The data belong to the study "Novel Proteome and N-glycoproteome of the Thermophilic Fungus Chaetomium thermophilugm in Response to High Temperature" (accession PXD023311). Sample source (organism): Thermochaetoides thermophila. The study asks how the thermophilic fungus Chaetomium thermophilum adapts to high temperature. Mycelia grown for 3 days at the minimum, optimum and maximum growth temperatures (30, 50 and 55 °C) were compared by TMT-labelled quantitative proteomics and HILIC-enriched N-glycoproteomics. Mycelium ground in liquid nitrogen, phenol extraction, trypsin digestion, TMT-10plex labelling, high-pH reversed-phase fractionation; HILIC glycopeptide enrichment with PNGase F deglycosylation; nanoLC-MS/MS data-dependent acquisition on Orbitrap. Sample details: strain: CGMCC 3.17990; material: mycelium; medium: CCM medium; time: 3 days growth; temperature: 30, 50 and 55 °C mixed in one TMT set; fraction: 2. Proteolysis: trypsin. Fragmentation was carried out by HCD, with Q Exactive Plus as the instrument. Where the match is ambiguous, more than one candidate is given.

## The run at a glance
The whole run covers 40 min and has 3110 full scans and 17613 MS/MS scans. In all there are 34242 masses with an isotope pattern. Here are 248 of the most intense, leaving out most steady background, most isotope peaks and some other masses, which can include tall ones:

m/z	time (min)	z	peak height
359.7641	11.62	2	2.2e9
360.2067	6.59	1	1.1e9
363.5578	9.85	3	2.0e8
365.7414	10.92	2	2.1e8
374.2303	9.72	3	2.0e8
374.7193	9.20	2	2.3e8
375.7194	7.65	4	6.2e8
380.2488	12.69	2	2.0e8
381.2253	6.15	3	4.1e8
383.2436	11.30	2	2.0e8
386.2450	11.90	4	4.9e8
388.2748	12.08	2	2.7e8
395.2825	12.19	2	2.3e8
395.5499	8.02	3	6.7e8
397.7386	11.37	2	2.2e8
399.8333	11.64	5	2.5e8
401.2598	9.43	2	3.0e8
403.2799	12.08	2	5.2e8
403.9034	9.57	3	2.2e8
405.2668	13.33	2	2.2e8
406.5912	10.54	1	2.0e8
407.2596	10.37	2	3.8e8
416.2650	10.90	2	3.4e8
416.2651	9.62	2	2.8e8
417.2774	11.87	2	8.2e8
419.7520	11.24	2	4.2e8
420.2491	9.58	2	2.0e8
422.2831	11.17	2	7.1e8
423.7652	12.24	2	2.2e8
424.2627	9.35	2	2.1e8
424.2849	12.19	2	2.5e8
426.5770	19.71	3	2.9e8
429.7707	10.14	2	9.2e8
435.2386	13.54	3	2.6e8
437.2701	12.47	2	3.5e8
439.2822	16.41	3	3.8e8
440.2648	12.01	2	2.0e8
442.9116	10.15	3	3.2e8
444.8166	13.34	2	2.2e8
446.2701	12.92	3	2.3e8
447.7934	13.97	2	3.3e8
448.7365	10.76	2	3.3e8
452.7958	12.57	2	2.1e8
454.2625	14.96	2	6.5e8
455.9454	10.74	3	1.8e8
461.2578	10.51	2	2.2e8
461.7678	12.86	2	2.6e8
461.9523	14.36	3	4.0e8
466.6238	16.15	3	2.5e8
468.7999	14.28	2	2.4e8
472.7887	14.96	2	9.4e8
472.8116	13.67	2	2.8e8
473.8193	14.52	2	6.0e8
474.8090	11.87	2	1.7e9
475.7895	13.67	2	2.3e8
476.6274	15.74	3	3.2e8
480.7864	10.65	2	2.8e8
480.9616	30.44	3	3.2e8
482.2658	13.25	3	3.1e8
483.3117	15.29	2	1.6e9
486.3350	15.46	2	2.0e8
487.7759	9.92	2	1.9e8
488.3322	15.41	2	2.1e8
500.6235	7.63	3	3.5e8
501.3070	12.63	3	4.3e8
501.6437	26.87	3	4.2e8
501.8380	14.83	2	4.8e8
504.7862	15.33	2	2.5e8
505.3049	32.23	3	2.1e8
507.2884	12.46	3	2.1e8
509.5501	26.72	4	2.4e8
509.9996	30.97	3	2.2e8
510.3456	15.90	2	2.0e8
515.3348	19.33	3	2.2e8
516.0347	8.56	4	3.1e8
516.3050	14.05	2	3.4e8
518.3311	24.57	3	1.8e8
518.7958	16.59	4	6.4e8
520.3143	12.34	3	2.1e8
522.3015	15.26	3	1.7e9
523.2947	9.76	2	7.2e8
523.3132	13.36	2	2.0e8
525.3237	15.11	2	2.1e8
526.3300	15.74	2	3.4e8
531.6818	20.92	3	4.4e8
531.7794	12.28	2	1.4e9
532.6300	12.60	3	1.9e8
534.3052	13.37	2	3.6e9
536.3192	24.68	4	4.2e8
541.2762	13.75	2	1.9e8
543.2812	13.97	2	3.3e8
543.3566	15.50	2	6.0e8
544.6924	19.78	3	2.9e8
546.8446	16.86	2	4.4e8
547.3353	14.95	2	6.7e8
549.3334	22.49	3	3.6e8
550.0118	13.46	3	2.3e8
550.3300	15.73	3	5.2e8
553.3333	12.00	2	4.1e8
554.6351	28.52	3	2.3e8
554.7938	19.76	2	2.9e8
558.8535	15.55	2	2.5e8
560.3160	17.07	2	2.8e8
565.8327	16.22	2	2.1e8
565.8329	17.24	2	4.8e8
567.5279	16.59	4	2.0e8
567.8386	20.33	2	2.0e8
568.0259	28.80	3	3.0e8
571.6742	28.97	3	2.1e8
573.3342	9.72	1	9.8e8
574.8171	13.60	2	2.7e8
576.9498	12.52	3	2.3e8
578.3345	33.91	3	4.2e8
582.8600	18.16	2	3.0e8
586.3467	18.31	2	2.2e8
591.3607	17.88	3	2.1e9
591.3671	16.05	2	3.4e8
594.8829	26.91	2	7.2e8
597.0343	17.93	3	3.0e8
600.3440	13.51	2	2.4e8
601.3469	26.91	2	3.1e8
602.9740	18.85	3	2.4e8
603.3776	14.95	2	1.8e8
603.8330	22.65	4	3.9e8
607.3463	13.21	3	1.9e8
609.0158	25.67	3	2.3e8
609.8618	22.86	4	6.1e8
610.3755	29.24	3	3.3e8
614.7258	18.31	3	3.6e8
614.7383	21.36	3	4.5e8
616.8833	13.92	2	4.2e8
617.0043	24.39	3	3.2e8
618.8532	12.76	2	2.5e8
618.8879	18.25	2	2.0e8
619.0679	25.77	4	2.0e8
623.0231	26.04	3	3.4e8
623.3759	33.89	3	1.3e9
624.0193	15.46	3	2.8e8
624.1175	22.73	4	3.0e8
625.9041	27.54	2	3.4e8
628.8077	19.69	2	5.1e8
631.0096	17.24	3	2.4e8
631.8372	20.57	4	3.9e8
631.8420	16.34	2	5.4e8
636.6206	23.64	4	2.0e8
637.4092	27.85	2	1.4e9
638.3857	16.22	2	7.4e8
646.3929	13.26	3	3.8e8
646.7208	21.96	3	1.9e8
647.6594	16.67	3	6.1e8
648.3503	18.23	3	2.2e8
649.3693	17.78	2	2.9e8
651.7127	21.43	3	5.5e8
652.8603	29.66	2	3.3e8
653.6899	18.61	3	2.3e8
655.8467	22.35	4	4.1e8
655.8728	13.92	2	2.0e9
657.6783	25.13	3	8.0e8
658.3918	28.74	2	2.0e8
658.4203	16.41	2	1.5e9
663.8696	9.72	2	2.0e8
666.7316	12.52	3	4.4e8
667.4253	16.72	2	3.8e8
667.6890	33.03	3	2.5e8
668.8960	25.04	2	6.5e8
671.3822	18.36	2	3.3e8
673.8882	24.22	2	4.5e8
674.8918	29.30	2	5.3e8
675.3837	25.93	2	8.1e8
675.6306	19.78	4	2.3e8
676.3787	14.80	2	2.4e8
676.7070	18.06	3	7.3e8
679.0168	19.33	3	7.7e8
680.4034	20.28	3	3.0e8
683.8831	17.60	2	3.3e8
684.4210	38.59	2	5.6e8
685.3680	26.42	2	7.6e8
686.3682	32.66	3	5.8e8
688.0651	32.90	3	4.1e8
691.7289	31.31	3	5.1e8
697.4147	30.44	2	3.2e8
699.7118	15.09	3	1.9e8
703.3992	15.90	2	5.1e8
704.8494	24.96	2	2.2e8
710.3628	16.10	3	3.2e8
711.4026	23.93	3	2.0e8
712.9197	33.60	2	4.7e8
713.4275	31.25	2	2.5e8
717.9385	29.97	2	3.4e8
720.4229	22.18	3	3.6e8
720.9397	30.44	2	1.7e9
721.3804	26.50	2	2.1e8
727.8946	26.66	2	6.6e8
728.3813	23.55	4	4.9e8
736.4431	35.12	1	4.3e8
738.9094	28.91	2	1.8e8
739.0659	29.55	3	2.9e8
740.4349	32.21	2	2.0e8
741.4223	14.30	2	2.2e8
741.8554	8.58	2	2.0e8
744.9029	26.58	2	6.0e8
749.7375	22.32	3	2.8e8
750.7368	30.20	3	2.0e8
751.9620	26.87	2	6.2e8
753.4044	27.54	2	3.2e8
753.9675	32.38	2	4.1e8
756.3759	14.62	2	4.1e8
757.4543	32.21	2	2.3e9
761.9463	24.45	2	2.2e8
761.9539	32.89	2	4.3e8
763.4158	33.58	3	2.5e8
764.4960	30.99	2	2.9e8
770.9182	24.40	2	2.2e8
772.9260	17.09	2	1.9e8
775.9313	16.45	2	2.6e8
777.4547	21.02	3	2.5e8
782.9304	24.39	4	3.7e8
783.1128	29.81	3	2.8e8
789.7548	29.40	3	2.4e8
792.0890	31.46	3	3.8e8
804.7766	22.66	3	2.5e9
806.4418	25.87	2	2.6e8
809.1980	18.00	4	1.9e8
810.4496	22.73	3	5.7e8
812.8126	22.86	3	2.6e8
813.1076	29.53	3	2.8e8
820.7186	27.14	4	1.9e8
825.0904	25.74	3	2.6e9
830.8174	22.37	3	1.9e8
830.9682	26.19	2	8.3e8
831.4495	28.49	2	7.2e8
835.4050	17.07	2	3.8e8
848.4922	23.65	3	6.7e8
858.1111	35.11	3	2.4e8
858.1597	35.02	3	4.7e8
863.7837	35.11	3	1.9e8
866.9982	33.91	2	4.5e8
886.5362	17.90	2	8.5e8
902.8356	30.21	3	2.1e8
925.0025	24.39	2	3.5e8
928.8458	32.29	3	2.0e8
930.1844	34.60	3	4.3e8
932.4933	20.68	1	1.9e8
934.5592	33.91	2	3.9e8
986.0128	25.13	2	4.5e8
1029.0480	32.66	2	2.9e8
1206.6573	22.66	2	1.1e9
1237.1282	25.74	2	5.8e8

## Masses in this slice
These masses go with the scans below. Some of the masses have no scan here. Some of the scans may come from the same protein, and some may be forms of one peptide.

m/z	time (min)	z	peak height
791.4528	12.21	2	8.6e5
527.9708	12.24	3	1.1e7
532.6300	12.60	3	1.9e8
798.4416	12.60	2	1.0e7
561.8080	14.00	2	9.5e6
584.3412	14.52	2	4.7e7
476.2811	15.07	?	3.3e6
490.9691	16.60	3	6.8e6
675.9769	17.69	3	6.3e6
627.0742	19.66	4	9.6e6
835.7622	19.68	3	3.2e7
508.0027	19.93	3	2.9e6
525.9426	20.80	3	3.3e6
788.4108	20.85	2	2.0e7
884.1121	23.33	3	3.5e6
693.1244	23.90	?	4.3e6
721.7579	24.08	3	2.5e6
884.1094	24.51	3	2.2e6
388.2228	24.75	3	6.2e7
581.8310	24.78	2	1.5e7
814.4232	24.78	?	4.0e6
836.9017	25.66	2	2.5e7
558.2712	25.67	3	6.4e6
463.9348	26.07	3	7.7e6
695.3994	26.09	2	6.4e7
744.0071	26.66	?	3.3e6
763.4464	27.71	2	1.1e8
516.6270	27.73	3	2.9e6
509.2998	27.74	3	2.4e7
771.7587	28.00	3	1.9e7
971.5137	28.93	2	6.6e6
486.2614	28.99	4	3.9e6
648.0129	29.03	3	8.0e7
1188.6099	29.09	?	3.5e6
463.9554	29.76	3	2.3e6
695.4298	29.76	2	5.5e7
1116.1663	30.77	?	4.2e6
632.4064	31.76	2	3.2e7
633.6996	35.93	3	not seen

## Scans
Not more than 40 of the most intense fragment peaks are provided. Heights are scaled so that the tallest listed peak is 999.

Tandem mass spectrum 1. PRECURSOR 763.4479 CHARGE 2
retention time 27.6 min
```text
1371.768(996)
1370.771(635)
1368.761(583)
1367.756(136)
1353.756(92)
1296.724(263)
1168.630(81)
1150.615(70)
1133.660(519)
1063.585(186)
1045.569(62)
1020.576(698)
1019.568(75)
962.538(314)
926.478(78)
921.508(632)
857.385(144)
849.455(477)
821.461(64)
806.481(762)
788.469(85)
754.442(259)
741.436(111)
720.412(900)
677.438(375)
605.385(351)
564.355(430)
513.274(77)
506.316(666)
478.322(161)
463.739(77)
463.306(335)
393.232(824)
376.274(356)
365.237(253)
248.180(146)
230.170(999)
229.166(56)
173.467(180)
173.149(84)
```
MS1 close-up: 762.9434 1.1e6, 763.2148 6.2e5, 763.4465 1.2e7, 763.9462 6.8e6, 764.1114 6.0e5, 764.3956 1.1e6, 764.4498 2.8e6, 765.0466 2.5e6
What each peak is: whole tag 230.17, a1 365.24, y1 376.27, b1 393.23, y2 463.31, a2 478.32, b2 506.32, y3 564.36, b3 605.39, y4 677.44, b4 720.41, precursor-H2O++ 754.44, y5-H2O 788.47, y5 806.48, a5 821.46, b5 849.46, y6 921.51, b6 962.54, y7 1020.58, b7-H2O 1045.57, b7 1063.59, y8 1133.66, b8 1150.62
Proposed sequence: (tmt)-YIVDELTSK(tmt) [99%]
Source protein: C-8 sterol isomerase (CTHT_0062240, G0SE32, Chaetomium thermophilum)

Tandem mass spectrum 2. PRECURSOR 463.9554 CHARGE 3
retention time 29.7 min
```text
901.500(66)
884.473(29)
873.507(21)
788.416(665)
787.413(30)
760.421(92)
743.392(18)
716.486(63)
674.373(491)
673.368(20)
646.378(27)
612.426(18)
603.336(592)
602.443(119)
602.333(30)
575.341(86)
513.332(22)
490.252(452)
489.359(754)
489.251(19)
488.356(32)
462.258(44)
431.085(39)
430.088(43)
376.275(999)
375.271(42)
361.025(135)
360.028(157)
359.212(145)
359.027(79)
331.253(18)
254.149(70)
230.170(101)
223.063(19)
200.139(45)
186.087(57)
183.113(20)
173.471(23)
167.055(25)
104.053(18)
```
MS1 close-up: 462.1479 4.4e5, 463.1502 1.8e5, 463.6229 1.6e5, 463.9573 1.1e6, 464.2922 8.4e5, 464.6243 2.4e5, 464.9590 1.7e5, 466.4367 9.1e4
What each peak is: immonium M 104.05, internal AN 186.09, whole tag 230.17, b1 359.21, y1 376.28, a2 462.26, y2 489.36, b2 490.25, a3 575.34, y3 602.44, b3 603.34, a4 646.38, b4 674.37, y4 716.49, a5 760.42, b5 788.42, a6 873.51, b6-NH3 884.47, b6 901.50
Proposed sequence: (tmt)-EMIANLLK(tmt) [99%]
Source protein: C-8 sterol isomerase (CTHT_0062240, G0SE32, Chaetomium thermophilum)

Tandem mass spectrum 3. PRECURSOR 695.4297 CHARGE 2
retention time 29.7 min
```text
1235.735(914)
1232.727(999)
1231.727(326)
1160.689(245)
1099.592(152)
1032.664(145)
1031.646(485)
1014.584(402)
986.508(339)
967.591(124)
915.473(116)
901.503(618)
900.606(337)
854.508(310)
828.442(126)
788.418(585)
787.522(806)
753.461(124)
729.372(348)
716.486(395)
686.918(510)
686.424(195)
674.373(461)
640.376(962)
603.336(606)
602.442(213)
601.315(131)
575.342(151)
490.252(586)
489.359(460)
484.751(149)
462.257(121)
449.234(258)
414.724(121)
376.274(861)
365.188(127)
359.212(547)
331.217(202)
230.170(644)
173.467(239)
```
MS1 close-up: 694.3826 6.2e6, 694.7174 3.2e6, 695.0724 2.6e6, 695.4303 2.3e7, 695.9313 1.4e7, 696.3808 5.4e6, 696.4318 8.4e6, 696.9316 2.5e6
The same neutral mass as scan 2, at another charge and at about the same time. The peaks in common include scan 2's b3, b4, b5, b6, y1, y2, y3 and y4.
What each peak is: whole tag 230.17, a1 331.22, b1 359.21, y1 376.27, a2 462.26, y2 489.36, b2 490.25, a3 575.34, y3 602.44, b3 603.34, b4 674.37, precursor-H2O++ 686.42, precursor-NH3++ 686.92, y4 716.49, y5 787.52, b5 788.42, y6 900.61, b6 901.50, b7 1014.58, y7 1031.65
Proposed sequence: (tmt)-EMIANLLK(tmt) [99%]
Source protein: C-8 sterol isomerase (CTHT_0062240, G0SE32, Chaetomium thermophilum)

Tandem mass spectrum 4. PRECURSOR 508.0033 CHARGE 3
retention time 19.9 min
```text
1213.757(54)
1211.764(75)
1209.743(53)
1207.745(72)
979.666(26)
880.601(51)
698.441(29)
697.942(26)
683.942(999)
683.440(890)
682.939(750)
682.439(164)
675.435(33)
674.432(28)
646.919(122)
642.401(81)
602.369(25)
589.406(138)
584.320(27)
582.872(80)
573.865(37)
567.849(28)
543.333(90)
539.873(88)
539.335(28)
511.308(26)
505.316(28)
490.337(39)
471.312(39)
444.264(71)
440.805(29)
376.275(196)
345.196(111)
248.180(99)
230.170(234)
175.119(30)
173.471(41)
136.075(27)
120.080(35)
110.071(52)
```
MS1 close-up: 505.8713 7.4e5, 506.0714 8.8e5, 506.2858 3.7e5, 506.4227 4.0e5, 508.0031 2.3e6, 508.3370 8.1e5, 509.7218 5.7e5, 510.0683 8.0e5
What each peak is: immonium F 120.08, whole tag 230.17, b1 345.20, y1 376.28, y3++ 440.81, b2 444.26, y4++ 490.34, y5++ 539.87, b3 543.33, b6++ 573.87, y6++ 589.41, b4 642.40, y3 880.60, y4 979.67
Proposed sequence: (tmt)-DVVVFK(tmt)K(tmt) [99%]
Source protein: Porphobilinogen deaminase (CTHT_0027800, G0S786, Chaetomium thermophilum)

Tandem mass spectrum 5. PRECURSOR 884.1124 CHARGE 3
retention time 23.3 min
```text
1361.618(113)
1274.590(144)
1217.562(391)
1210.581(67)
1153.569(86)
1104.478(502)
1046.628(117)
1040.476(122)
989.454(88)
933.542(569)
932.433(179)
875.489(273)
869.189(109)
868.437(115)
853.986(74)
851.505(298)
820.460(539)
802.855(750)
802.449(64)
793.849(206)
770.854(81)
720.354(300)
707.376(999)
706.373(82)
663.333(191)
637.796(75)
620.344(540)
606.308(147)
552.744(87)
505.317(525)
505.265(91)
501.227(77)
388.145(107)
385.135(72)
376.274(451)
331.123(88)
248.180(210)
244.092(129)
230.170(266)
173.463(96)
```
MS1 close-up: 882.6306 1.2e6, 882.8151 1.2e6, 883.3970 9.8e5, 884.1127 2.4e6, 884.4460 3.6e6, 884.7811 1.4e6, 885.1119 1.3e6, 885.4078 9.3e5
What each peak is: whole tag 230.17, internal NE 244.09, internal SNE 331.12, y1 376.27, internal PDGD 385.14, internal GSNE 388.15, b2 505.27, y2 505.32, b3 606.31, y3 620.34, b4 663.33, y4 707.38, b5 720.35, y5-H2O 802.45, y5 820.46, b7-CH4SO 868.44, b7 932.43, y6 933.54, b8 989.45, b9-CH4SO 1040.48, y7 1046.63, b9 1104.48, b10-CH4SO 1153.57, b11-CH4SO 1210.58, b10 1217.56, b11 1274.59, b12 1361.62
Proposed sequence: (tmt)-M(ox)QTGGPDGDLGSNEILLSN(deam)EK(tmt) [99%]
Source protein: NAD-specific glutamate dehydrogenase (CTHT_0027020, G0S6V6, Chaetomium thermophilum)

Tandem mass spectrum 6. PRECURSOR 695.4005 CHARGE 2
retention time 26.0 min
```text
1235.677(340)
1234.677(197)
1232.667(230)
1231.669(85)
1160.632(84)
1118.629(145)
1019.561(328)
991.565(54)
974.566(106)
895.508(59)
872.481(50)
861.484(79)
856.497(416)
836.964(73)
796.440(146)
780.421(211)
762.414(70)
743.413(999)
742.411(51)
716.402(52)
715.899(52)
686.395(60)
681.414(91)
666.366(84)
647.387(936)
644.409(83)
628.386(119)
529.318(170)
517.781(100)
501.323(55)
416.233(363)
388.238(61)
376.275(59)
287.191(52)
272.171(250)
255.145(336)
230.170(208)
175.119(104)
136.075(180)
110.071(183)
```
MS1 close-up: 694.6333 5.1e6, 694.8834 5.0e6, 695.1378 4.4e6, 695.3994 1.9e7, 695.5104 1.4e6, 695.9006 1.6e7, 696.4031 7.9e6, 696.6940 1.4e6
What each peak is: immonium Y 136.08, y1 175.12, whole tag 230.17, y2-NH3 255.15, y2 272.17, b1 287.19, a2 388.24, b2 416.23, a3 501.32, b3 529.32, b4 628.39, y5 647.39, precursor-H2O++ 686.40, b5 743.41, y6 762.41, b6 856.50, y7 861.48, y8 974.57, a7 991.57, b7 1019.56, b8 1118.63
Proposed sequence: (tmt)-GEIVDLYVPR [99%]
Source protein: 40S ribosomal protein S21-like protein (CTHT_0074200, G0SI21, Chaetomium thermophilum)

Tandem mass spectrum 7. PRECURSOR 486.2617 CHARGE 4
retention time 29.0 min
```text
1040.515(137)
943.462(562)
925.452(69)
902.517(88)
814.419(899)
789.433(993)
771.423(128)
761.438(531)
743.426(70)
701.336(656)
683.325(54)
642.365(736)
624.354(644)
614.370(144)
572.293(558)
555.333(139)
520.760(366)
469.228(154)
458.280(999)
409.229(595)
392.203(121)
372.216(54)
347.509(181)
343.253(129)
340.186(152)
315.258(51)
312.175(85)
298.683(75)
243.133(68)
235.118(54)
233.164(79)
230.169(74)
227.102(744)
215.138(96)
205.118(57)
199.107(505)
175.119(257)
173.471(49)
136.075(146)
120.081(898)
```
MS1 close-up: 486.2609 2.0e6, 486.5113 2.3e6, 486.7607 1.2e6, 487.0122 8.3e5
What each peak is: immonium F 120.08, immonium Y 136.08, y1 175.12, internal PE-CO 199.11, y3++ 205.12, internal EI-CO 215.14, internal PE 227.10, whole tag 230.17, internal PH 235.12, internal EI 243.13, y2 312.18, a1 315.26, internal LPE 340.19, b1 343.25, y8+++ 347.51, y3-NH3 392.20, y3 409.23, b2 458.28, internal PEIE 469.23, y8++ 520.76, b3 555.33, y4 572.29, a4 614.37, b4-H2O 624.35, b4 642.37, y5-H2O 683.33, y5 701.34, a5 761.44, b5-H2O 771.42, b5 789.43, y6 814.42, b6 902.52, y7-H2O 925.45, y7 943.46, y8 1040.52
Proposed sequence: (tmt)-LDPSFLPEIEYPHR [99%]
Source protein: NAD-specific glutamate dehydrogenase (CTHT_0027020, G0S6V6, Chaetomium thermophilum)

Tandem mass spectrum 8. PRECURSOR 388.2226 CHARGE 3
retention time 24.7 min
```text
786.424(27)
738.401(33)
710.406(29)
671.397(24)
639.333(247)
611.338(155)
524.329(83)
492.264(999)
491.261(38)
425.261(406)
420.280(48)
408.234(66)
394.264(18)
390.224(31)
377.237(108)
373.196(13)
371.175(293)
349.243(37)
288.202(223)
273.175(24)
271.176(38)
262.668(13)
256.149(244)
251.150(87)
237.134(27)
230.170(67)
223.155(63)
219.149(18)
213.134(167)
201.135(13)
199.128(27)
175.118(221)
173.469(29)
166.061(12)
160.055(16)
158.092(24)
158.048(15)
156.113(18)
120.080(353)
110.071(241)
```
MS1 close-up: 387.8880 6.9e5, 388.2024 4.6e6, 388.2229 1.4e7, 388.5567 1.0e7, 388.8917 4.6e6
What each peak is: immonium H 110.07, immonium F 120.08, y1-NH3 158.09, y1 175.12, y3++ 213.13, internal HL-CO 223.16, whole tag 230.17, internal VH 237.13, internal HL 251.15, y4++ 262.67, y2-NH3 271.18, y2 288.20, a1 349.24, b1 377.24, y3-NH3 408.23, y3 425.26, b2 492.26, y4 524.33, a3 611.34, b3 639.33, y5 671.40, a4 710.41, b4 738.40, y6 786.42
Proposed sequence: (tmt)-FDFVHLR [90%]; else (tmt)-FDFVHIR [10%]
Source protein: Methyltransferase-like protein (CTHT_0072220, G0SFV0, Chaetomium thermophilum)

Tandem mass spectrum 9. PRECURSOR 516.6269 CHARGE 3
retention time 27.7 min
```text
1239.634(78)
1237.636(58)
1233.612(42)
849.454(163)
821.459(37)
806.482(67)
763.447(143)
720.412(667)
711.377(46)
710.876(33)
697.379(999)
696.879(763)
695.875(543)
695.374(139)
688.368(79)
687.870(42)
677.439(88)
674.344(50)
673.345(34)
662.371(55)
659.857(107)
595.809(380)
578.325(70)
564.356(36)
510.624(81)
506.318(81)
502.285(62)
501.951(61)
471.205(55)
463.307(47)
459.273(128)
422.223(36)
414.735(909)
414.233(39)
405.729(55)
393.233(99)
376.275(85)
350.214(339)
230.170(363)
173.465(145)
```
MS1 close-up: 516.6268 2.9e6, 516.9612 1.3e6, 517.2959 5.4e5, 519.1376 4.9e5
Against scan 1, this peptide measures about 21.98 Da heavier. The peaks in common include that scan's b1, b2, b4, y1, y2, y3 and y4.
What each peak is: whole tag 230.17, y1 376.28, b1 393.23, y5-H2O++ 405.73, y5++ 414.74, y2 463.31, b2 506.32, precursor-H2O+++ 510.62, y3 564.36, y8++ 578.33, y4 677.44, b4 720.41
Proposed sequence: (tmt)-YIVDELTSK(tmt) + a sodium ion in place of a proton (+21.982 Da) (site open) [90%]
Source protein: C-8 sterol isomerase (CTHT_0062240, G0SE32, Chaetomium thermophilum)

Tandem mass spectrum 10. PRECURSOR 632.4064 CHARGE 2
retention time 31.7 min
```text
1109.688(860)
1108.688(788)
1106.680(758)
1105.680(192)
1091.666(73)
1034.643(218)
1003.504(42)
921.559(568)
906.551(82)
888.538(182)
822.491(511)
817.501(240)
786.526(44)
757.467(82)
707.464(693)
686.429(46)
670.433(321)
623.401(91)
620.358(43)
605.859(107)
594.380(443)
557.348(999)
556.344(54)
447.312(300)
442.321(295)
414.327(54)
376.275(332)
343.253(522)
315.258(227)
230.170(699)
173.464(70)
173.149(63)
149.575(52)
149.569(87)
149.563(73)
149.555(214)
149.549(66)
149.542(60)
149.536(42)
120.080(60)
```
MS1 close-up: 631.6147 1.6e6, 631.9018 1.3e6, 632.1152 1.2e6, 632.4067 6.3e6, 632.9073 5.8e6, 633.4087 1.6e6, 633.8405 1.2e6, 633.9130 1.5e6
What each peak is: immonium F 120.08, whole tag 230.17, a1 315.26, b1 343.25, y1 376.28, a2 414.33, b2 442.32, y2 447.31, b3 557.35, y3 594.38, precursor-H2O++ 623.40, b4 670.43, y4 707.46, b5 817.50, y5 822.49, b6 888.54, y6 921.56
Proposed sequence: (tmt)-LVDIFAK(tmt) [99%]
Source protein: Nucleoporin NUP170 (NUP170, G0S7B6, Chaetomium thermophilum)

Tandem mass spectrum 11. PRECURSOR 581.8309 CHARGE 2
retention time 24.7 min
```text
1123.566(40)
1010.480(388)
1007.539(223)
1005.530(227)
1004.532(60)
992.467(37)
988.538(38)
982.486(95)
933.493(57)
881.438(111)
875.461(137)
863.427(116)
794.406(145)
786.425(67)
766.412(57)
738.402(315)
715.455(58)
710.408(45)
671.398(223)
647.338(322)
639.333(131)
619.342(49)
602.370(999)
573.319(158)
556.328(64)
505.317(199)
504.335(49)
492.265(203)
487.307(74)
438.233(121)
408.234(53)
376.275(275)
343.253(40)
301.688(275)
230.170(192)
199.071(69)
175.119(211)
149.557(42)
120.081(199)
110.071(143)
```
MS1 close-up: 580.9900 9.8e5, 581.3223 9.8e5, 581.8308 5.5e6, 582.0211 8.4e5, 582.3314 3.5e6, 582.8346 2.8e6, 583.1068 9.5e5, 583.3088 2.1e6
The same neutral mass as scan 8, in a different charge state and at about the same time. Recurring here: that scan's b2, b3, b4, y1, y5 and y6.
What each peak is: immonium H 110.07, immonium F 120.08, y1 175.12, whole tag 230.17, y3-NH3 408.23, b5++ 438.23, b2 492.27, precursor-NH3++ 573.32, b3 639.33, y5 671.40, a4 710.41, b4 738.40, y6 786.43, b5 875.46, b6 988.54
Proposed sequence: (tmt)-FDFVHLR [90%]; else (tmt)-FDFVHIR [10%]
Source protein: Methyltransferase-like protein (CTHT_0072220, G0SFV0, Chaetomium thermophilum)

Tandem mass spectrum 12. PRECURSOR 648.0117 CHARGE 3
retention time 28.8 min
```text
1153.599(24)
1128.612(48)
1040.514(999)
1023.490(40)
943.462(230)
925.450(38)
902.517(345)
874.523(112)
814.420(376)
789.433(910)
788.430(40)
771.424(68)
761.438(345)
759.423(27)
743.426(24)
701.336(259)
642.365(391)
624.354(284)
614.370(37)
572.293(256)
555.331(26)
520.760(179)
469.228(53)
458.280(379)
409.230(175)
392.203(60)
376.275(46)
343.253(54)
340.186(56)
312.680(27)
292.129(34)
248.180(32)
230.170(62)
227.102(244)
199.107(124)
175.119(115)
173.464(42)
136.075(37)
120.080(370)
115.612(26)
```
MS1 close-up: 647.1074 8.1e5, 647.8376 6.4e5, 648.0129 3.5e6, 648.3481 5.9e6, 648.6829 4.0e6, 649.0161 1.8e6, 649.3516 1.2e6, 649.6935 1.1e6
The same neutral mass as scan 7, in a different charge state and at about the same time. Shared peaks include scan 7's y1, y3, y4, y5, y6, y7, y8 and y8++.
What each peak is: immonium F 120.08, immonium Y 136.08, y1 175.12, internal PE-CO 199.11, internal PE 227.10, whole tag 230.17, internal LPE 340.19, b1 343.25, y3-NH3 392.20, y3 409.23, b2 458.28, internal PEIE 469.23, y8++ 520.76, b3 555.33, y4 572.29, a4 614.37, b4-H2O 624.35, b4 642.37, y5 701.34, a5 761.44, b5-H2O 771.42, b5 789.43, y6 814.42, a6 874.52, b6 902.52, y7-H2O 925.45, y7 943.46, y8-NH3 1023.49, y8 1040.51, b8 1128.61, y9 1153.60
Proposed sequence: (tmt)-LDPSFLPEIEYPHR [99%]
Source protein: NAD-specific glutamate dehydrogenase (CTHT_0027020, G0S6V6, Chaetomium thermophilum)

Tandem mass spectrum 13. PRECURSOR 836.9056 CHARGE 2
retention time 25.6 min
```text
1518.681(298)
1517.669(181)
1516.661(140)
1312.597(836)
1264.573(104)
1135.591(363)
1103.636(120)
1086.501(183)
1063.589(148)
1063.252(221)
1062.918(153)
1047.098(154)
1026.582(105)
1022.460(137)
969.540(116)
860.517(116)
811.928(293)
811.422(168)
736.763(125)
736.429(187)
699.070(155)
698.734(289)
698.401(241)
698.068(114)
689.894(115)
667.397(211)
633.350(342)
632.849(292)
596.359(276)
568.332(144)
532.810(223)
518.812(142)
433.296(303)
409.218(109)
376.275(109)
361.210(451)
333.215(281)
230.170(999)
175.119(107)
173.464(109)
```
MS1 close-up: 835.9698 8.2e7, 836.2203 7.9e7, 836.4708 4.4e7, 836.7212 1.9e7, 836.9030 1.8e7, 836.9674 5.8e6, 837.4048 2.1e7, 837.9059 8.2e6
What each peak is: y1 175.12, whole tag 230.17, a1 333.22, b1 361.21, y3 409.22, b7 1022.46, y9 1086.50, y11 1312.60
Proposed sequence: (tmt)-MPEGC(cam)FALEYAR [90%]
Source protein: C-8 sterol isomerase (CTHT_0062240, G0SE32, Chaetomium thermophilum)

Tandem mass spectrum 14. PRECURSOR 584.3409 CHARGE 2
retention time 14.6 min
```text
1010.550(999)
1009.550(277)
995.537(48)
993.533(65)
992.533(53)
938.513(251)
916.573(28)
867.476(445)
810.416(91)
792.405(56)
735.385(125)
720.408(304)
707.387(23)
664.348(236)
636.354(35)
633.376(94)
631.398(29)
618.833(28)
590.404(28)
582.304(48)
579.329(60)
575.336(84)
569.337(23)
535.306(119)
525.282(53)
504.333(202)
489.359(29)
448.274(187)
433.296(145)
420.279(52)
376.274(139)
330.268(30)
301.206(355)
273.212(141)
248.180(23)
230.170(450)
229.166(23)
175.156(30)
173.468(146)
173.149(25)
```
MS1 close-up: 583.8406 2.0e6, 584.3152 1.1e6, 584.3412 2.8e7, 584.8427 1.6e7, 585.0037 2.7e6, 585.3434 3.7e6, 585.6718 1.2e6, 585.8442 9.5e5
What each peak is: whole tag 230.17, a1 273.21, b1 301.21, y1 376.27, a2 420.28, y2 433.30, b2 448.27, y3 504.33, b3 535.31, precursor-H2O++ 575.34, y4 633.38, a4 636.35, b4 664.35, a5 707.39, y5 720.41, b5 735.39, b6 792.41, y6 867.48
Proposed sequence: (tmt)-AFSEAGK(tmt) [99%]
Source protein: Methyltransferase-like protein (CTHT_0072220, G0SFV0, Chaetomium thermophilum)

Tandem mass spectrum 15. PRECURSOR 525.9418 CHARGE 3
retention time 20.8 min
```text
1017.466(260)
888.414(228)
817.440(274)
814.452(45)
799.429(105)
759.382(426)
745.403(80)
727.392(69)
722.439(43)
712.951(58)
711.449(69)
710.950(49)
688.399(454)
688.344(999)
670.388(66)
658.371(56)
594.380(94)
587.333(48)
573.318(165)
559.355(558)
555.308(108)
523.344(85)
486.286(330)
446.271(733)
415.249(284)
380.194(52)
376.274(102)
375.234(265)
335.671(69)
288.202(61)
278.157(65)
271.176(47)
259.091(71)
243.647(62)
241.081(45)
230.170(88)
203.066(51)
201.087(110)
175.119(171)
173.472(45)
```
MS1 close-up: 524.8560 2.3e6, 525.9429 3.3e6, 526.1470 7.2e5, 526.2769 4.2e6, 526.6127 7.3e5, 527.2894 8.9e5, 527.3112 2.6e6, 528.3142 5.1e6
What each peak is: y1 175.12, internal AE 201.09, internal SD 203.07, whole tag 230.17, internal EE-H2O 241.08, internal EE 259.09, y2-NH3 271.18, y2 288.20, y3 375.23, b3 415.25, y4 446.27, b4 486.29, b5-H2O 555.31, y5 559.36, b5 573.32, y6-H2O 670.39, b6 688.34, y6 688.40, b7 759.38, y7-H2O 799.43, y7 817.44, b9 1017.47
Proposed sequence: (tmt)-GGAASDAEEIASLR [99%]
Source protein: Nucleoporin NUP170 (NUP170, G0S7B6, Chaetomium thermophilum)

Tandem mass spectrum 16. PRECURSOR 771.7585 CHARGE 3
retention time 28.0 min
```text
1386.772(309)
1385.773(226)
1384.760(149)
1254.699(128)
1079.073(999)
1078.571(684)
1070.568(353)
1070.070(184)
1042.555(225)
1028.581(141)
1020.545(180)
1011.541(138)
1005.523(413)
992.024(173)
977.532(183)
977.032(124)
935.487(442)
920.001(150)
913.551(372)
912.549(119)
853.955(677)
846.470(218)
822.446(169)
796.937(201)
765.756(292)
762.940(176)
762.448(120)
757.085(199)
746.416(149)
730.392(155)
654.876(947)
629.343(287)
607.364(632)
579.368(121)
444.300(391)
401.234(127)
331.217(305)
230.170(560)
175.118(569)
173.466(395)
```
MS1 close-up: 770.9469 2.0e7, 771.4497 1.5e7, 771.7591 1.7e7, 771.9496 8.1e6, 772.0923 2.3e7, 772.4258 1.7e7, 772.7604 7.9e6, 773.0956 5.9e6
What each peak is: y1 175.12, whole tag 230.17, b1 331.22, b2 444.30, a3 579.37, b3 607.36, y9++ 654.88, b8++ 746.42, precursor-H2O+++ 765.76, b9++ 796.94, y7 822.45, b10++ 846.47, y12++ 853.96, b11++ 920.00, y13++ 935.49, b12++ 977.03, a6 977.53, y14++ 992.02, b6 1005.52, b13-H2O++ 1011.54, b13++ 1020.55, b14++ 1070.07, b14++ isotope 1070.57
Proposed sequence: (tmt)-TIYPWDK(tmt)ETVFNSVR [99%]
Source protein: 2-oxoisovalerate dehydrogenase subunit beta, mitochondrial (CTHT_0041430, P9WF02, Chaetomium thermophilum)
Further peaks fit a co-eluting peptide: (tmt)-GNIDTPLELAIR [z=2] - b2 401.23, b4 629.34, b5 730.39, y8 912.55, y11 1254.70

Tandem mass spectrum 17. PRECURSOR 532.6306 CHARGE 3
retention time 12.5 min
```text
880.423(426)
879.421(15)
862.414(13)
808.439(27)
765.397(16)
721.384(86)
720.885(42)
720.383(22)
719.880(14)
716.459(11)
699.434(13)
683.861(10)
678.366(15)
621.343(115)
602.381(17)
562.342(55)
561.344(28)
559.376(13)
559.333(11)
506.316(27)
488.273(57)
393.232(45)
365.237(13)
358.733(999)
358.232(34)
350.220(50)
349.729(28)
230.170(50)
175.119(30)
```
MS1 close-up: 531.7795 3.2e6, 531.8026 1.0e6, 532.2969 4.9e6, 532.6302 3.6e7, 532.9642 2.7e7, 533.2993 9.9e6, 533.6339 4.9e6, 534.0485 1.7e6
What each peak is: y1 175.12, whole tag 230.17, y4-H2O++ 349.73, y4-NH3++ 350.22, y4++ 358.73, a1 365.24, b1 393.23, y7++ 488.27, b2 506.32, y3-NH3 602.38, b3 621.34, b4 678.37, y4-NH3 699.43, y4 716.46, b5 765.40, b6-H2O 862.41, b6 880.42
Proposed sequence: (tmt)-YLDGSDPSK(tmt)R [99%]
Source protein: NAD-specific glutamate dehydrogenase (CTHT_0027020, G0S6V6, Chaetomium thermophilum)

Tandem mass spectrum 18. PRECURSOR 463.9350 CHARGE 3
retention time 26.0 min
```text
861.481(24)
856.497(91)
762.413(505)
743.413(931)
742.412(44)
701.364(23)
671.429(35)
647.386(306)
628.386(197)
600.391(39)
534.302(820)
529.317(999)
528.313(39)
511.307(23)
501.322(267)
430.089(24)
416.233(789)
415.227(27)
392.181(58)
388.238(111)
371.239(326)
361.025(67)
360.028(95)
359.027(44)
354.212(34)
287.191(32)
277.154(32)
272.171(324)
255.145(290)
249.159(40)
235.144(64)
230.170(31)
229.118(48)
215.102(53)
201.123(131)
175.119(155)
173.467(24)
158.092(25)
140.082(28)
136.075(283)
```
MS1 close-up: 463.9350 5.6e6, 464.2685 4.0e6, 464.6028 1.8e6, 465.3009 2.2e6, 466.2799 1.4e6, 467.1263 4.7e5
Same neutral mass as scan 6, at another charge and at about the same time. Recurring here: that scan's b4, b5, b6, y1, y2, y5, y6 and y7.
What each peak is: immonium Y 136.08, y1-NH3 158.09, y1 175.12, internal DL-CO 201.12, internal VD 215.10, internal DL 229.12, whole tag 230.17, internal LY-CO 249.16, y2-NH3 255.15, y2 272.17, internal LY 277.15, b1 287.19, y3-NH3 354.21, y3 371.24, a2 388.24, internal DLY 392.18, b2 416.23, a3 501.32, b3-H2O 511.31, b3 529.32, y4 534.30, a4 600.39, b4 628.39, y5 647.39, b5 743.41, y6 762.41, b6 856.50, y7 861.48
Proposed sequence: (tmt)-GEIVDLYVPR [99%]
Source protein: 40S ribosomal protein S21-like protein (CTHT_0074200, G0SI21, Chaetomium thermophilum)

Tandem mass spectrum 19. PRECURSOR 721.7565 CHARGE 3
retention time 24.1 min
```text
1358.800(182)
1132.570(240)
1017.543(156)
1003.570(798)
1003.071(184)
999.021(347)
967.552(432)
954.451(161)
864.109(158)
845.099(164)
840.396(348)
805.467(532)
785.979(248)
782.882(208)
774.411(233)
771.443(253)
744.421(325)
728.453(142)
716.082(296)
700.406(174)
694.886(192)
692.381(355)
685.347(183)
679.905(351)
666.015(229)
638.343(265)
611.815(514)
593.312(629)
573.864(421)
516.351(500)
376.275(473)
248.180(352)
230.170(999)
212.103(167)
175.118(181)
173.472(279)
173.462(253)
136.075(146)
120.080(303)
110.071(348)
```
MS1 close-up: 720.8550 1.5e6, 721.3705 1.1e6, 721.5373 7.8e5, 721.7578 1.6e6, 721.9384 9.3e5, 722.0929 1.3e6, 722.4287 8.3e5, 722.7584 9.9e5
What each peak is: none
Proposed sequence: unidentified

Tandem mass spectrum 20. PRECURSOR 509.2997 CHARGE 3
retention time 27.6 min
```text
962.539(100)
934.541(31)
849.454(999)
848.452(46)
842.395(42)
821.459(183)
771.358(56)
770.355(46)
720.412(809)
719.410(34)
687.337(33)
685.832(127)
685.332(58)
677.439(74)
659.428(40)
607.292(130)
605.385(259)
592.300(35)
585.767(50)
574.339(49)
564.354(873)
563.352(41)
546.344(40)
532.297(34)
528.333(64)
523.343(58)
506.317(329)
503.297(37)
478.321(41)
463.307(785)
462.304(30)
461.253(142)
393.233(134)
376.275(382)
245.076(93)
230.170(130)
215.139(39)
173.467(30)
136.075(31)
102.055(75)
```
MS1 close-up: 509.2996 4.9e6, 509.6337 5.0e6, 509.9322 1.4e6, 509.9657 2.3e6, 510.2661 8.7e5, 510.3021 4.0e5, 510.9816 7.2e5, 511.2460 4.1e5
Same neutral mass as scan 1, in a different charge state and at about the same time. Recurring here: that scan's b3, b4, b5, b6, y1, y2, y3 and y4.
What each peak is: immonium E 102.06, immonium Y 136.08, internal LT 215.14, whole tag 230.17, internal DE 245.08, y1 376.28, b1 393.23, y6++ 461.25, y2 463.31, a2 478.32, precursor-H2O+++ 503.30, b2 506.32, y3-H2O 546.34, y3 564.35, b3 605.39, y4-H2O 659.43, y4 677.44, b4 720.41, a5 821.46, b5 849.45, a6 934.54, b6 962.54
Proposed sequence: (tmt)-YIVDELTSK(tmt) [99%]
Source protein: C-8 sterol isomerase (CTHT_0062240, G0SE32, Chaetomium thermophilum)

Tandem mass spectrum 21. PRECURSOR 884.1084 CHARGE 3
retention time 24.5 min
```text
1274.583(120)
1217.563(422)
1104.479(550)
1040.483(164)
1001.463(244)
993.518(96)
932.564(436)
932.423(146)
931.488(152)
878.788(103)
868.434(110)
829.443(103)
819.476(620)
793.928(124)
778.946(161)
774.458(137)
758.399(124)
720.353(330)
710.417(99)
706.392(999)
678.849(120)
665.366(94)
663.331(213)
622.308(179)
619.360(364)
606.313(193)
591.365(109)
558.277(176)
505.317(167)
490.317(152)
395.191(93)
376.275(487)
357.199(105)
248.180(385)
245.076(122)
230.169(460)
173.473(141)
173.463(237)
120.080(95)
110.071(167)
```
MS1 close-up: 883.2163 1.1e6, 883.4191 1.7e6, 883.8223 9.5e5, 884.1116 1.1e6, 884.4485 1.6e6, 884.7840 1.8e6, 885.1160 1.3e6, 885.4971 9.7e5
Same precursor as scan 5. A modification may sit on another residue here, which would move the fragments between the two sites. The peaks in common include scan 5's b3, b4, b5, b9, b10, b11, y1 and y2.
What each peak is: whole tag 230.17, internal N(deam)E 245.08, y1 376.28, y2 505.32, b3 606.31, y3 619.36, b4 663.33, y4 706.39, b5 720.35, y5 819.48, b7-CH4SO 868.43, y6 932.56, b9-CH4SO 1040.48, b9 1104.48, b10 1217.56, b11 1274.58
Proposed sequence: (tmt)-M(ox)QTGGPDGDLGSN(deam)EILLSNEK(tmt) [85%]; else (tmt)-M(ox)QTGGPDGDLGSNEILLSNEK(tmt) at M+1 [10%]
Source protein: NAD-specific glutamate dehydrogenase (CTHT_0027020, G0S6V6, Chaetomium thermophilum)

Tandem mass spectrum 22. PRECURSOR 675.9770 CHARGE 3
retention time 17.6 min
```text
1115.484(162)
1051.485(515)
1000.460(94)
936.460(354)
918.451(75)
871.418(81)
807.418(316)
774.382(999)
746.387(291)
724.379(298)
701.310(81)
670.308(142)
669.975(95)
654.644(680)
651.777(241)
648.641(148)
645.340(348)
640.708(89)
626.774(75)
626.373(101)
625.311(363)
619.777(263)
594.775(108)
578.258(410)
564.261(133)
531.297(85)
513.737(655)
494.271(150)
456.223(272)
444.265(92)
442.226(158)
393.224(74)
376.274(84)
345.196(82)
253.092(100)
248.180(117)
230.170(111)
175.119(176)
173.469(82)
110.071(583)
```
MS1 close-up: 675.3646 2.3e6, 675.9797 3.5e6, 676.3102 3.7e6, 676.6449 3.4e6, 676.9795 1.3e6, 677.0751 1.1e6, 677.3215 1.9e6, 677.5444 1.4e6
What each peak is: immonium H 110.07, y1 175.12, whole tag 230.17, internal HD 253.09, b1 345.20, y3 393.22, b2 444.27, b6++ 456.22, y4 494.27, b7++ 513.74, b3 531.30, b8++ 578.26, y10-CH4SO++ 594.78, y5 625.31, y10++ 626.77, b4 645.34, b9++ 651.78, precursor-CH4SO+++ 654.64, precursor-H2O+++ 669.98, precursor-NH3+++ 670.31, b10++ 701.31, y6 724.38, a5 746.39, b5 774.38, y7-CH4SO 807.42, y7 871.42, y8-CH4SO 936.46, y8 1000.46, y9-CH4SO 1051.49, y9 1115.48
Proposed sequence: (tmt)-DVSNEHDEM(ox)VMTAFR [99%]
Source protein: NAD-specific glutamate dehydrogenase (CTHT_0027020, G0S6V6, Chaetomium thermophilum)

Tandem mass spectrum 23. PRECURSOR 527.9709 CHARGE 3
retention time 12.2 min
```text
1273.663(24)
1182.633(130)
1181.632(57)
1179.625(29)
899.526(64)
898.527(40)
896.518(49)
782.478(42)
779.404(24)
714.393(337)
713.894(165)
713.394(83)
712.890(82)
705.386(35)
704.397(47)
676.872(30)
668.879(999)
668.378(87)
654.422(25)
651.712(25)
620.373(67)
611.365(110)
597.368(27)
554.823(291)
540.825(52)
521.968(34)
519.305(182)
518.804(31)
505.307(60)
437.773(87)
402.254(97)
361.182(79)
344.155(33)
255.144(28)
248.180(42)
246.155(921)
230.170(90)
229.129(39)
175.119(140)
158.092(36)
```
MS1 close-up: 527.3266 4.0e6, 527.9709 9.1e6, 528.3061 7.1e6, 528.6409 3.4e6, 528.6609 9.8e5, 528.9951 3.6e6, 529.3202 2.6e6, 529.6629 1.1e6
What each peak is: y1-NH3 158.09, y1 175.12, y2-NH3 229.13, whole tag 230.17, y2 246.16, y3-NH3 344.16, y3 361.18, b3++ 402.25, b4++ 437.77, b5++ 519.31, precursor-H2O+++ 521.97, b6++ 554.82, b7++ 611.37, b8++ 668.88, b9++ 704.40, y7 779.40
Proposed sequence: (tmt)-SK(tmt)EAYAIN(deam)AR [99%]
Source protein: NAD-specific glutamate dehydrogenase (CTHT_0027020, G0S6V6, Chaetomium thermophilum)

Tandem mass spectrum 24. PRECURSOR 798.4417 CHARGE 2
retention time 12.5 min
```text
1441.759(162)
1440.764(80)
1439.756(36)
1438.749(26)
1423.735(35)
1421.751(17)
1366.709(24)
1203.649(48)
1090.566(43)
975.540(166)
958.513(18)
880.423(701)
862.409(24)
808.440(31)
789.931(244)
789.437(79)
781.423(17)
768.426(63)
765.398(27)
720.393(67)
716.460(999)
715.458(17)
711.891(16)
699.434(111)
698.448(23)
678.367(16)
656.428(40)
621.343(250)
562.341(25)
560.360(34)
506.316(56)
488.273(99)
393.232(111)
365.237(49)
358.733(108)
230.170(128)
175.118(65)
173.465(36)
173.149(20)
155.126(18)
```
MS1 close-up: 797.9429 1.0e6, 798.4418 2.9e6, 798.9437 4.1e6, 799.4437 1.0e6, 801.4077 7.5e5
The same neutral mass as scan 17, at another charge and at about the same time. Recurring here: scan 17's b2, b3, b4, b5, b6, y1, y4 and y7++.
What each peak is: y1 175.12, whole tag 230.17, a1 365.24, b1 393.23, y7++ 488.27, b2 506.32, b3 621.34, b4 678.37, y4-H2O 698.45, y4-NH3 699.43, y4 716.46, b5 765.40, precursor-H2O++ 789.44, precursor-NH3++ 789.93, b6-H2O 862.41, b6 880.42, y7-NH3 958.51, y7 975.54, y8 1090.57, y9 1203.65
Proposed sequence: (tmt)-YLDGSDPSK(tmt)R [99%]
Source protein: NAD-specific glutamate dehydrogenase (CTHT_0027020, G0S6V6, Chaetomium thermophilum)

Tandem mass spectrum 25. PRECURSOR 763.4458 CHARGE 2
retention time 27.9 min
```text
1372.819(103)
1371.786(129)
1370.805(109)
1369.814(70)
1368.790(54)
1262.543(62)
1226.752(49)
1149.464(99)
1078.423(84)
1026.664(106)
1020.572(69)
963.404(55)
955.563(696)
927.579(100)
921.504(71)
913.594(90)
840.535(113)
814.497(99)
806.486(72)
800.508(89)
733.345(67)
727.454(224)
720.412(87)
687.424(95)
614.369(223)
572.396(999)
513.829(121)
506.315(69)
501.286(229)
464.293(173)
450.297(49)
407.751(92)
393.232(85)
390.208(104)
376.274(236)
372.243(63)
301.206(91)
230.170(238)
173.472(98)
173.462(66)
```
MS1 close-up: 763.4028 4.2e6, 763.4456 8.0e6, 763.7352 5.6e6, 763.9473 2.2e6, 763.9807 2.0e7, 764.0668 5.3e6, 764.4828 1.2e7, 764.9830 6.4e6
Same neutral mass as scan 20, at another charge and at about the same time. The peaks in common include scan 20's b1, b2, b4 and y1.
What each peak is: whole tag 230.17, y1 376.27, b1 393.23, b2 506.32, b4 720.41, y5 806.49, y6 921.50, y7 1020.57
Proposed sequence: (tmt)-YIVDELTSK(tmt) [90%]
Source protein: C-8 sterol isomerase (CTHT_0062240, G0SE32, Chaetomium thermophilum)

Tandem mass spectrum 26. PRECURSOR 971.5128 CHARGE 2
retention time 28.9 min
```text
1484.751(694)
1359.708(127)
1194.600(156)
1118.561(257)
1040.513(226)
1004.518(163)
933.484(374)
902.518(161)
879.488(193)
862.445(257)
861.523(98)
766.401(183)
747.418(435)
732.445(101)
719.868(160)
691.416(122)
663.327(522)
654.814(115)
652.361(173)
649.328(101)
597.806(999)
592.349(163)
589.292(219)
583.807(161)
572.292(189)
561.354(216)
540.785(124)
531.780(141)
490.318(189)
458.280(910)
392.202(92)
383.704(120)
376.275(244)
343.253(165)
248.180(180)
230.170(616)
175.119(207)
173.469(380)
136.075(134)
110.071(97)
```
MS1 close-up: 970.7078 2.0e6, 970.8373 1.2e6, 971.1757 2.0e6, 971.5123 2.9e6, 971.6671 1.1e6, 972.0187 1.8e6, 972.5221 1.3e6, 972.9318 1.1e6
Same neutral mass as scan 12, at another charge and at about the same time. Shared peaks include scan 12's b1, b2, b6, y1, y4 and y8.
What each peak is: immonium H 110.07, immonium Y 136.08, y1 175.12, whole tag 230.17, b1 343.25, y3-NH3 392.20, b2 458.28, y4 572.29, b6 902.52, y8 1040.51, y12 1484.75
Proposed sequence: (tmt)-LDPSFLPEIEYPHR [90%]
Source protein: NAD-specific glutamate dehydrogenase (CTHT_0027020, G0S6V6, Chaetomium thermophilum)

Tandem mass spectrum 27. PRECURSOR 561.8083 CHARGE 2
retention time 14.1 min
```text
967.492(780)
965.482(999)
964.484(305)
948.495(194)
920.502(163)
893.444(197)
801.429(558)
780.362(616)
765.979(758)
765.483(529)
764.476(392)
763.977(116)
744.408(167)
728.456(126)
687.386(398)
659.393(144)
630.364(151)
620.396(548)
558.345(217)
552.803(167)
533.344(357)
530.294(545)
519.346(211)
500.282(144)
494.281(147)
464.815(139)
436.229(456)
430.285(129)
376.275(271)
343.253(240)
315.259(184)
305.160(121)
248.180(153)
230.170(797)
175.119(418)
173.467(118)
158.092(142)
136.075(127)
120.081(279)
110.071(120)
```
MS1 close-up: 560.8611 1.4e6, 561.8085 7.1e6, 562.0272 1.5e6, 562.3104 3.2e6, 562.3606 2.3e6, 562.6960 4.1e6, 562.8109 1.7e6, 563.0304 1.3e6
What each peak is: immonium F 120.08, y1-NH3 158.09, y1 175.12, whole tag 230.17, y2-NH3 305.16, a1 315.26, b1 343.25, b2 430.29, y4 436.23, precursor-H2O++ 552.80, b3 558.35, a4 659.39, b4 687.39, b5 744.41, y7 780.36, b6 801.43, a7 920.50, b7 948.50
Proposed sequence: (tmt)-ISQEGGFR [99%]
Source protein: Thioredoxin domain-containing protein (CTHT_0024610, G0S5F4, Chaetomium thermophilum)

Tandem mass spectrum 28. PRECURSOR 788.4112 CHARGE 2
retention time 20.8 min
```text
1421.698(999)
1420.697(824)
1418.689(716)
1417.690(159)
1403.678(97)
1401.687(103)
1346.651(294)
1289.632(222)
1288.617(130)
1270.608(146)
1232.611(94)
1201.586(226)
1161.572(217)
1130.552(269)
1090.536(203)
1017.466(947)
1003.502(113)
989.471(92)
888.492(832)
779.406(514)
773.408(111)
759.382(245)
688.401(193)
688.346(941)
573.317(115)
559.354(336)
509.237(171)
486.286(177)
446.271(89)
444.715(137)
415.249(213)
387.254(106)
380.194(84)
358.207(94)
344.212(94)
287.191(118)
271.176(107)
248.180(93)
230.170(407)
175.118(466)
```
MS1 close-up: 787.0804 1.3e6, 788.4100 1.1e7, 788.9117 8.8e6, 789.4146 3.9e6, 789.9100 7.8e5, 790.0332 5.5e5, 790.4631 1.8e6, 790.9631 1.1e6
The same neutral mass as scan 15, at another charge and at about the same time. Shared peaks include that scan's b5, b6, b7, b9, y1, y4, y5 and y6.
What each peak is: y1 175.12, whole tag 230.17, y2-NH3 271.18, b1 287.19, b2 344.21, y3-NH3 358.21, a3 387.25, b3 415.25, y4 446.27, b4 486.29, y5 559.35, b5 573.32, b6 688.35, y6 688.40, b7 759.38, precursor-H2O++ 779.41, a9 989.47, y9 1003.50, b9 1017.47, y10 1090.54, b10 1130.55, y11 1161.57, b11 1201.59, y12 1232.61, b12-H2O 1270.61, b12 1288.62, y13 1289.63
Proposed sequence: (tmt)-GGAASDAEEIASLR [99%]
Source protein: Nucleoporin NUP170 (NUP170, G0S7B6, Chaetomium thermophilum)

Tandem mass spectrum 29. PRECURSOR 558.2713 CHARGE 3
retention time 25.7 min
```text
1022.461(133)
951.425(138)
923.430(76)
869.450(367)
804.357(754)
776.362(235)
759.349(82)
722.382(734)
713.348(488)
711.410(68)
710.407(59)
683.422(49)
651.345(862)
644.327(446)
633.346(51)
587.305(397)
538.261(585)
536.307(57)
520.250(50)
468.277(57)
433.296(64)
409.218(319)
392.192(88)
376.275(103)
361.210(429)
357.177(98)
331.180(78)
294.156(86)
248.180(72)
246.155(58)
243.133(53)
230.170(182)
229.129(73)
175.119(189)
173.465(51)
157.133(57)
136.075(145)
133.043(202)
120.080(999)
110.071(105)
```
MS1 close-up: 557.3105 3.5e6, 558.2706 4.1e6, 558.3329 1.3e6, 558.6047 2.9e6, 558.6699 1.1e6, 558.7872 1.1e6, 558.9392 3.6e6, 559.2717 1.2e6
The same neutral mass as scan 13, at another charge and at about the same time. The peaks in common include scan 13's b1, b7, y1 and y3.
What each peak is: immonium F 120.08, immonium C(cam) 133.04, immonium Y 136.08, y1 175.12, y2-NH3 229.13, whole tag 230.17, internal LE 243.13, y2 246.16, b1 361.21, y3-NH3 392.19, y3 409.22, y4-H2O 520.25, y4 538.26, b3 587.31, b4 644.33, y5 651.35, y6 722.38, a5 776.36, b5 804.36, y7 869.45, a6 923.43, b6 951.43, b7 1022.46
Proposed sequence: (tmt)-MPEGC(cam)FALEYAR [99%]
Source protein: C-8 sterol isomerase (CTHT_0062240, G0SE32, Chaetomium thermophilum)

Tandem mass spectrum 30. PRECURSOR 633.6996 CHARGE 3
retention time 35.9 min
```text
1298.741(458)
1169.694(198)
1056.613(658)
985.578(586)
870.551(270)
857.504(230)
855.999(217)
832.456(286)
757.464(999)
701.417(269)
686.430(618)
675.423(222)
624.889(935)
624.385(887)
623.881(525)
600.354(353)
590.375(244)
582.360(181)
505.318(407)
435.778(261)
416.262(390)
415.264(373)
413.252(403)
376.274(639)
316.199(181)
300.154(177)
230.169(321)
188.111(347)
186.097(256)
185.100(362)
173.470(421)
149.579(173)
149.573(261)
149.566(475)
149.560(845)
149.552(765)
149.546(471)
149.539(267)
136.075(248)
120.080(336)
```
What each peak is: none
Proposed sequence: not identified

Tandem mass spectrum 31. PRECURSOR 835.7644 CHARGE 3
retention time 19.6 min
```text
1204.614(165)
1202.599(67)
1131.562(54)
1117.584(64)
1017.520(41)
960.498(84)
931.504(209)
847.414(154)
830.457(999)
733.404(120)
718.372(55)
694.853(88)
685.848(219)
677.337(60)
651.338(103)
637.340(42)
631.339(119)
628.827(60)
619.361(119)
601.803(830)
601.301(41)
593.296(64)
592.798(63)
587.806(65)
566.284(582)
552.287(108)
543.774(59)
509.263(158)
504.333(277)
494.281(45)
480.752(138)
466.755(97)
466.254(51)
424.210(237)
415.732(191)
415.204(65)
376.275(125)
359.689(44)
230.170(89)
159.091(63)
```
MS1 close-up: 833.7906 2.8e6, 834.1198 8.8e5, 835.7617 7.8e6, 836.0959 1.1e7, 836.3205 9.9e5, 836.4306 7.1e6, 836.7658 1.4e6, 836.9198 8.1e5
What each peak is: immonium W 159.09, whole tag 230.17, b4++ 359.69, y1 376.28, b5-H2O++ 415.20, y5++ 415.73, b5++ 424.21, y6++ 466.25, b6++ 480.75, b2 494.28, y2 504.33, b7++ 509.26, b8++ 566.28, b9-H2O++ 592.80, b9-NH3++ 593.30, b9++ 601.80, y3 619.36, b3 631.34, b10++ 651.34, b11-H2O++ 685.85, b11++ 694.85, b4 718.37, y4 733.40, y5 830.46, b5 847.41, y6 931.50, b6 960.50, b7 1017.52, y7 1117.58, b8 1131.56, b9 1202.60, y8 1204.61
Proposed sequence: (tmt)-TYHSEIGNAVSWTPNDQK(tmt) [99%]
Source protein: Methyltransferase-like protein (CTHT_0072220, G0SFV0, Chaetomium thermophilum)

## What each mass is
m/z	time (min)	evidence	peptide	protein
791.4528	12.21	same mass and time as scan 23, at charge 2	(tmt)-SK(tmt)EAYAIN(deam)AR	NAD-specific glutamate dehydrogenase (G0S6V6)
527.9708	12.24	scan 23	(tmt)-SK(tmt)EAYAIN(deam)AR	NAD-specific glutamate dehydrogenase (G0S6V6)
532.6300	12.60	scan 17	(tmt)-YLDGSDPSK(tmt)R	NAD-specific glutamate dehydrogenase (G0S6V6)
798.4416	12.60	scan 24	(tmt)-YLDGSDPSK(tmt)R	NAD-specific glutamate dehydrogenase (G0S6V6)
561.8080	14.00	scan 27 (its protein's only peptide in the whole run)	(tmt)-ISQEGGFR	Thioredoxin domain-containing protein (G0S5F4) (rests on one peptide)
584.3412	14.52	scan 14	(tmt)-AFSEAGK(tmt)	Methyltransferase-like protein (G0SFV0)
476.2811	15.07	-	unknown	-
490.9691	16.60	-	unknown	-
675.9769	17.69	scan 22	(tmt)-DVSNEHDEM(ox)VMTAFR	NAD-specific glutamate dehydrogenase (G0S6V6)
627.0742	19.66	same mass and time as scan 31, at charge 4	(tmt)-TYHSEIGNAVSWTPNDQK(tmt)	Methyltransferase-like protein (G0SFV0)
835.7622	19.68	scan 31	(tmt)-TYHSEIGNAVSWTPNDQK(tmt)	Methyltransferase-like protein (G0SFV0)
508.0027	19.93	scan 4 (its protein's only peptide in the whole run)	(tmt)-DVVVFK(tmt)K(tmt)	Porphobilinogen deaminase (G0S786) (rests on one peptide)
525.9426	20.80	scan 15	(tmt)-GGAASDAEEIASLR	NUP170
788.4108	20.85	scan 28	(tmt)-GGAASDAEEIASLR	NUP170
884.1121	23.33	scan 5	(tmt)-M(ox)QTGGPDGDLGSNEILLSN(deam)EK(tmt)	NAD-specific glutamate dehydrogenase (G0S6V6)
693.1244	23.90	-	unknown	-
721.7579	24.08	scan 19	unknown	-
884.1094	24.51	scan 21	(tmt)-M(ox)QTGGPDGDLGSN(deam)EILLSNEK(tmt)	NAD-specific glutamate dehydrogenase (G0S6V6)
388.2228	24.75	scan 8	(tmt)-FDFVHLR	Methyltransferase-like protein (G0SFV0)
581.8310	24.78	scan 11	(tmt)-FDFVHLR	Methyltransferase-like protein (G0SFV0)
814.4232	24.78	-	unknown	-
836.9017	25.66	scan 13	(tmt)-MPEGC(cam)FALEYAR	C-8 sterol isomerase (G0SE32)
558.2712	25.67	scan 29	(tmt)-MPEGC(cam)FALEYAR	C-8 sterol isomerase (G0SE32)
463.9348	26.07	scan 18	(tmt)-GEIVDLYVPR	40S ribosomal protein S21-like protein (G0SI21)
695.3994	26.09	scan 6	(tmt)-GEIVDLYVPR	40S ribosomal protein S21-like protein (G0SI21)
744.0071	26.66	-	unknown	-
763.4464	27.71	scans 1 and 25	(tmt)-YIVDELTSK(tmt)	C-8 sterol isomerase (G0SE32)
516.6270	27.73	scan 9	(tmt)-YIVDELTSK(tmt) + a sodium ion in place of a proton (+21.982 Da) (site open)	C-8 sterol isomerase (G0SE32)
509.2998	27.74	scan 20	(tmt)-YIVDELTSK(tmt)	C-8 sterol isomerase (G0SE32)
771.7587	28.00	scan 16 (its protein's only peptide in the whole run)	(tmt)-TIYPWDK(tmt)ETVFNSVR	CTHT_0041430 (rests on one peptide)
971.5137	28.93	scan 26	(tmt)-LDPSFLPEIEYPHR	NAD-specific glutamate dehydrogenase (G0S6V6)
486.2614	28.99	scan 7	(tmt)-LDPSFLPEIEYPHR	NAD-specific glutamate dehydrogenase (G0S6V6)
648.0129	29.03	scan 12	(tmt)-LDPSFLPEIEYPHR	NAD-specific glutamate dehydrogenase (G0S6V6)
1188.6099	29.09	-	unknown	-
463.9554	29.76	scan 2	(tmt)-EMIANLLK(tmt)	C-8 sterol isomerase (G0SE32)
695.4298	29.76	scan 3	(tmt)-EMIANLLK(tmt)	C-8 sterol isomerase (G0SE32)
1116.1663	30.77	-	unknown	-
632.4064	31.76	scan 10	(tmt)-LVDIFAK(tmt)	NUP170
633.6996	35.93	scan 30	unknown	-

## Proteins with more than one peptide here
- Scans 1, 2, 3, 9, 13, 20, 25 and 29: 3 peptides of C-8 sterol isomerase (CTHT_0062240, G0SE32, Chaetomium thermophilum). These scans cover residues 83-91, 187-198 and 232-239 of its 242 residues.
- Scans 5, 7, 12, 17, 21, 22, 23, 24 and 26: 5 peptides of NAD-specific glutamate dehydrogenase (CTHT_0027020, G0S6V6, Chaetomium thermophilum). These scans cover residues 220-229, 527-541, 564-577, 611-620 and 770-790 of its 1103 residues.
- Scans 8, 11, 14 and 31: 3 peptides of Methyltransferase-like protein (CTHT_0072220, G0SFV0, Chaetomium thermophilum). These scans cover residues 68-85, 176-182 and 236-242 of its 353 residues.
- Scans 10, 15 and 28: 2 peptides of Nucleoporin NUP170 (NUP170, G0S7B6, Chaetomium thermophilum). These scans cover residues 575-581 and 1378-1391 of its 1416 residues.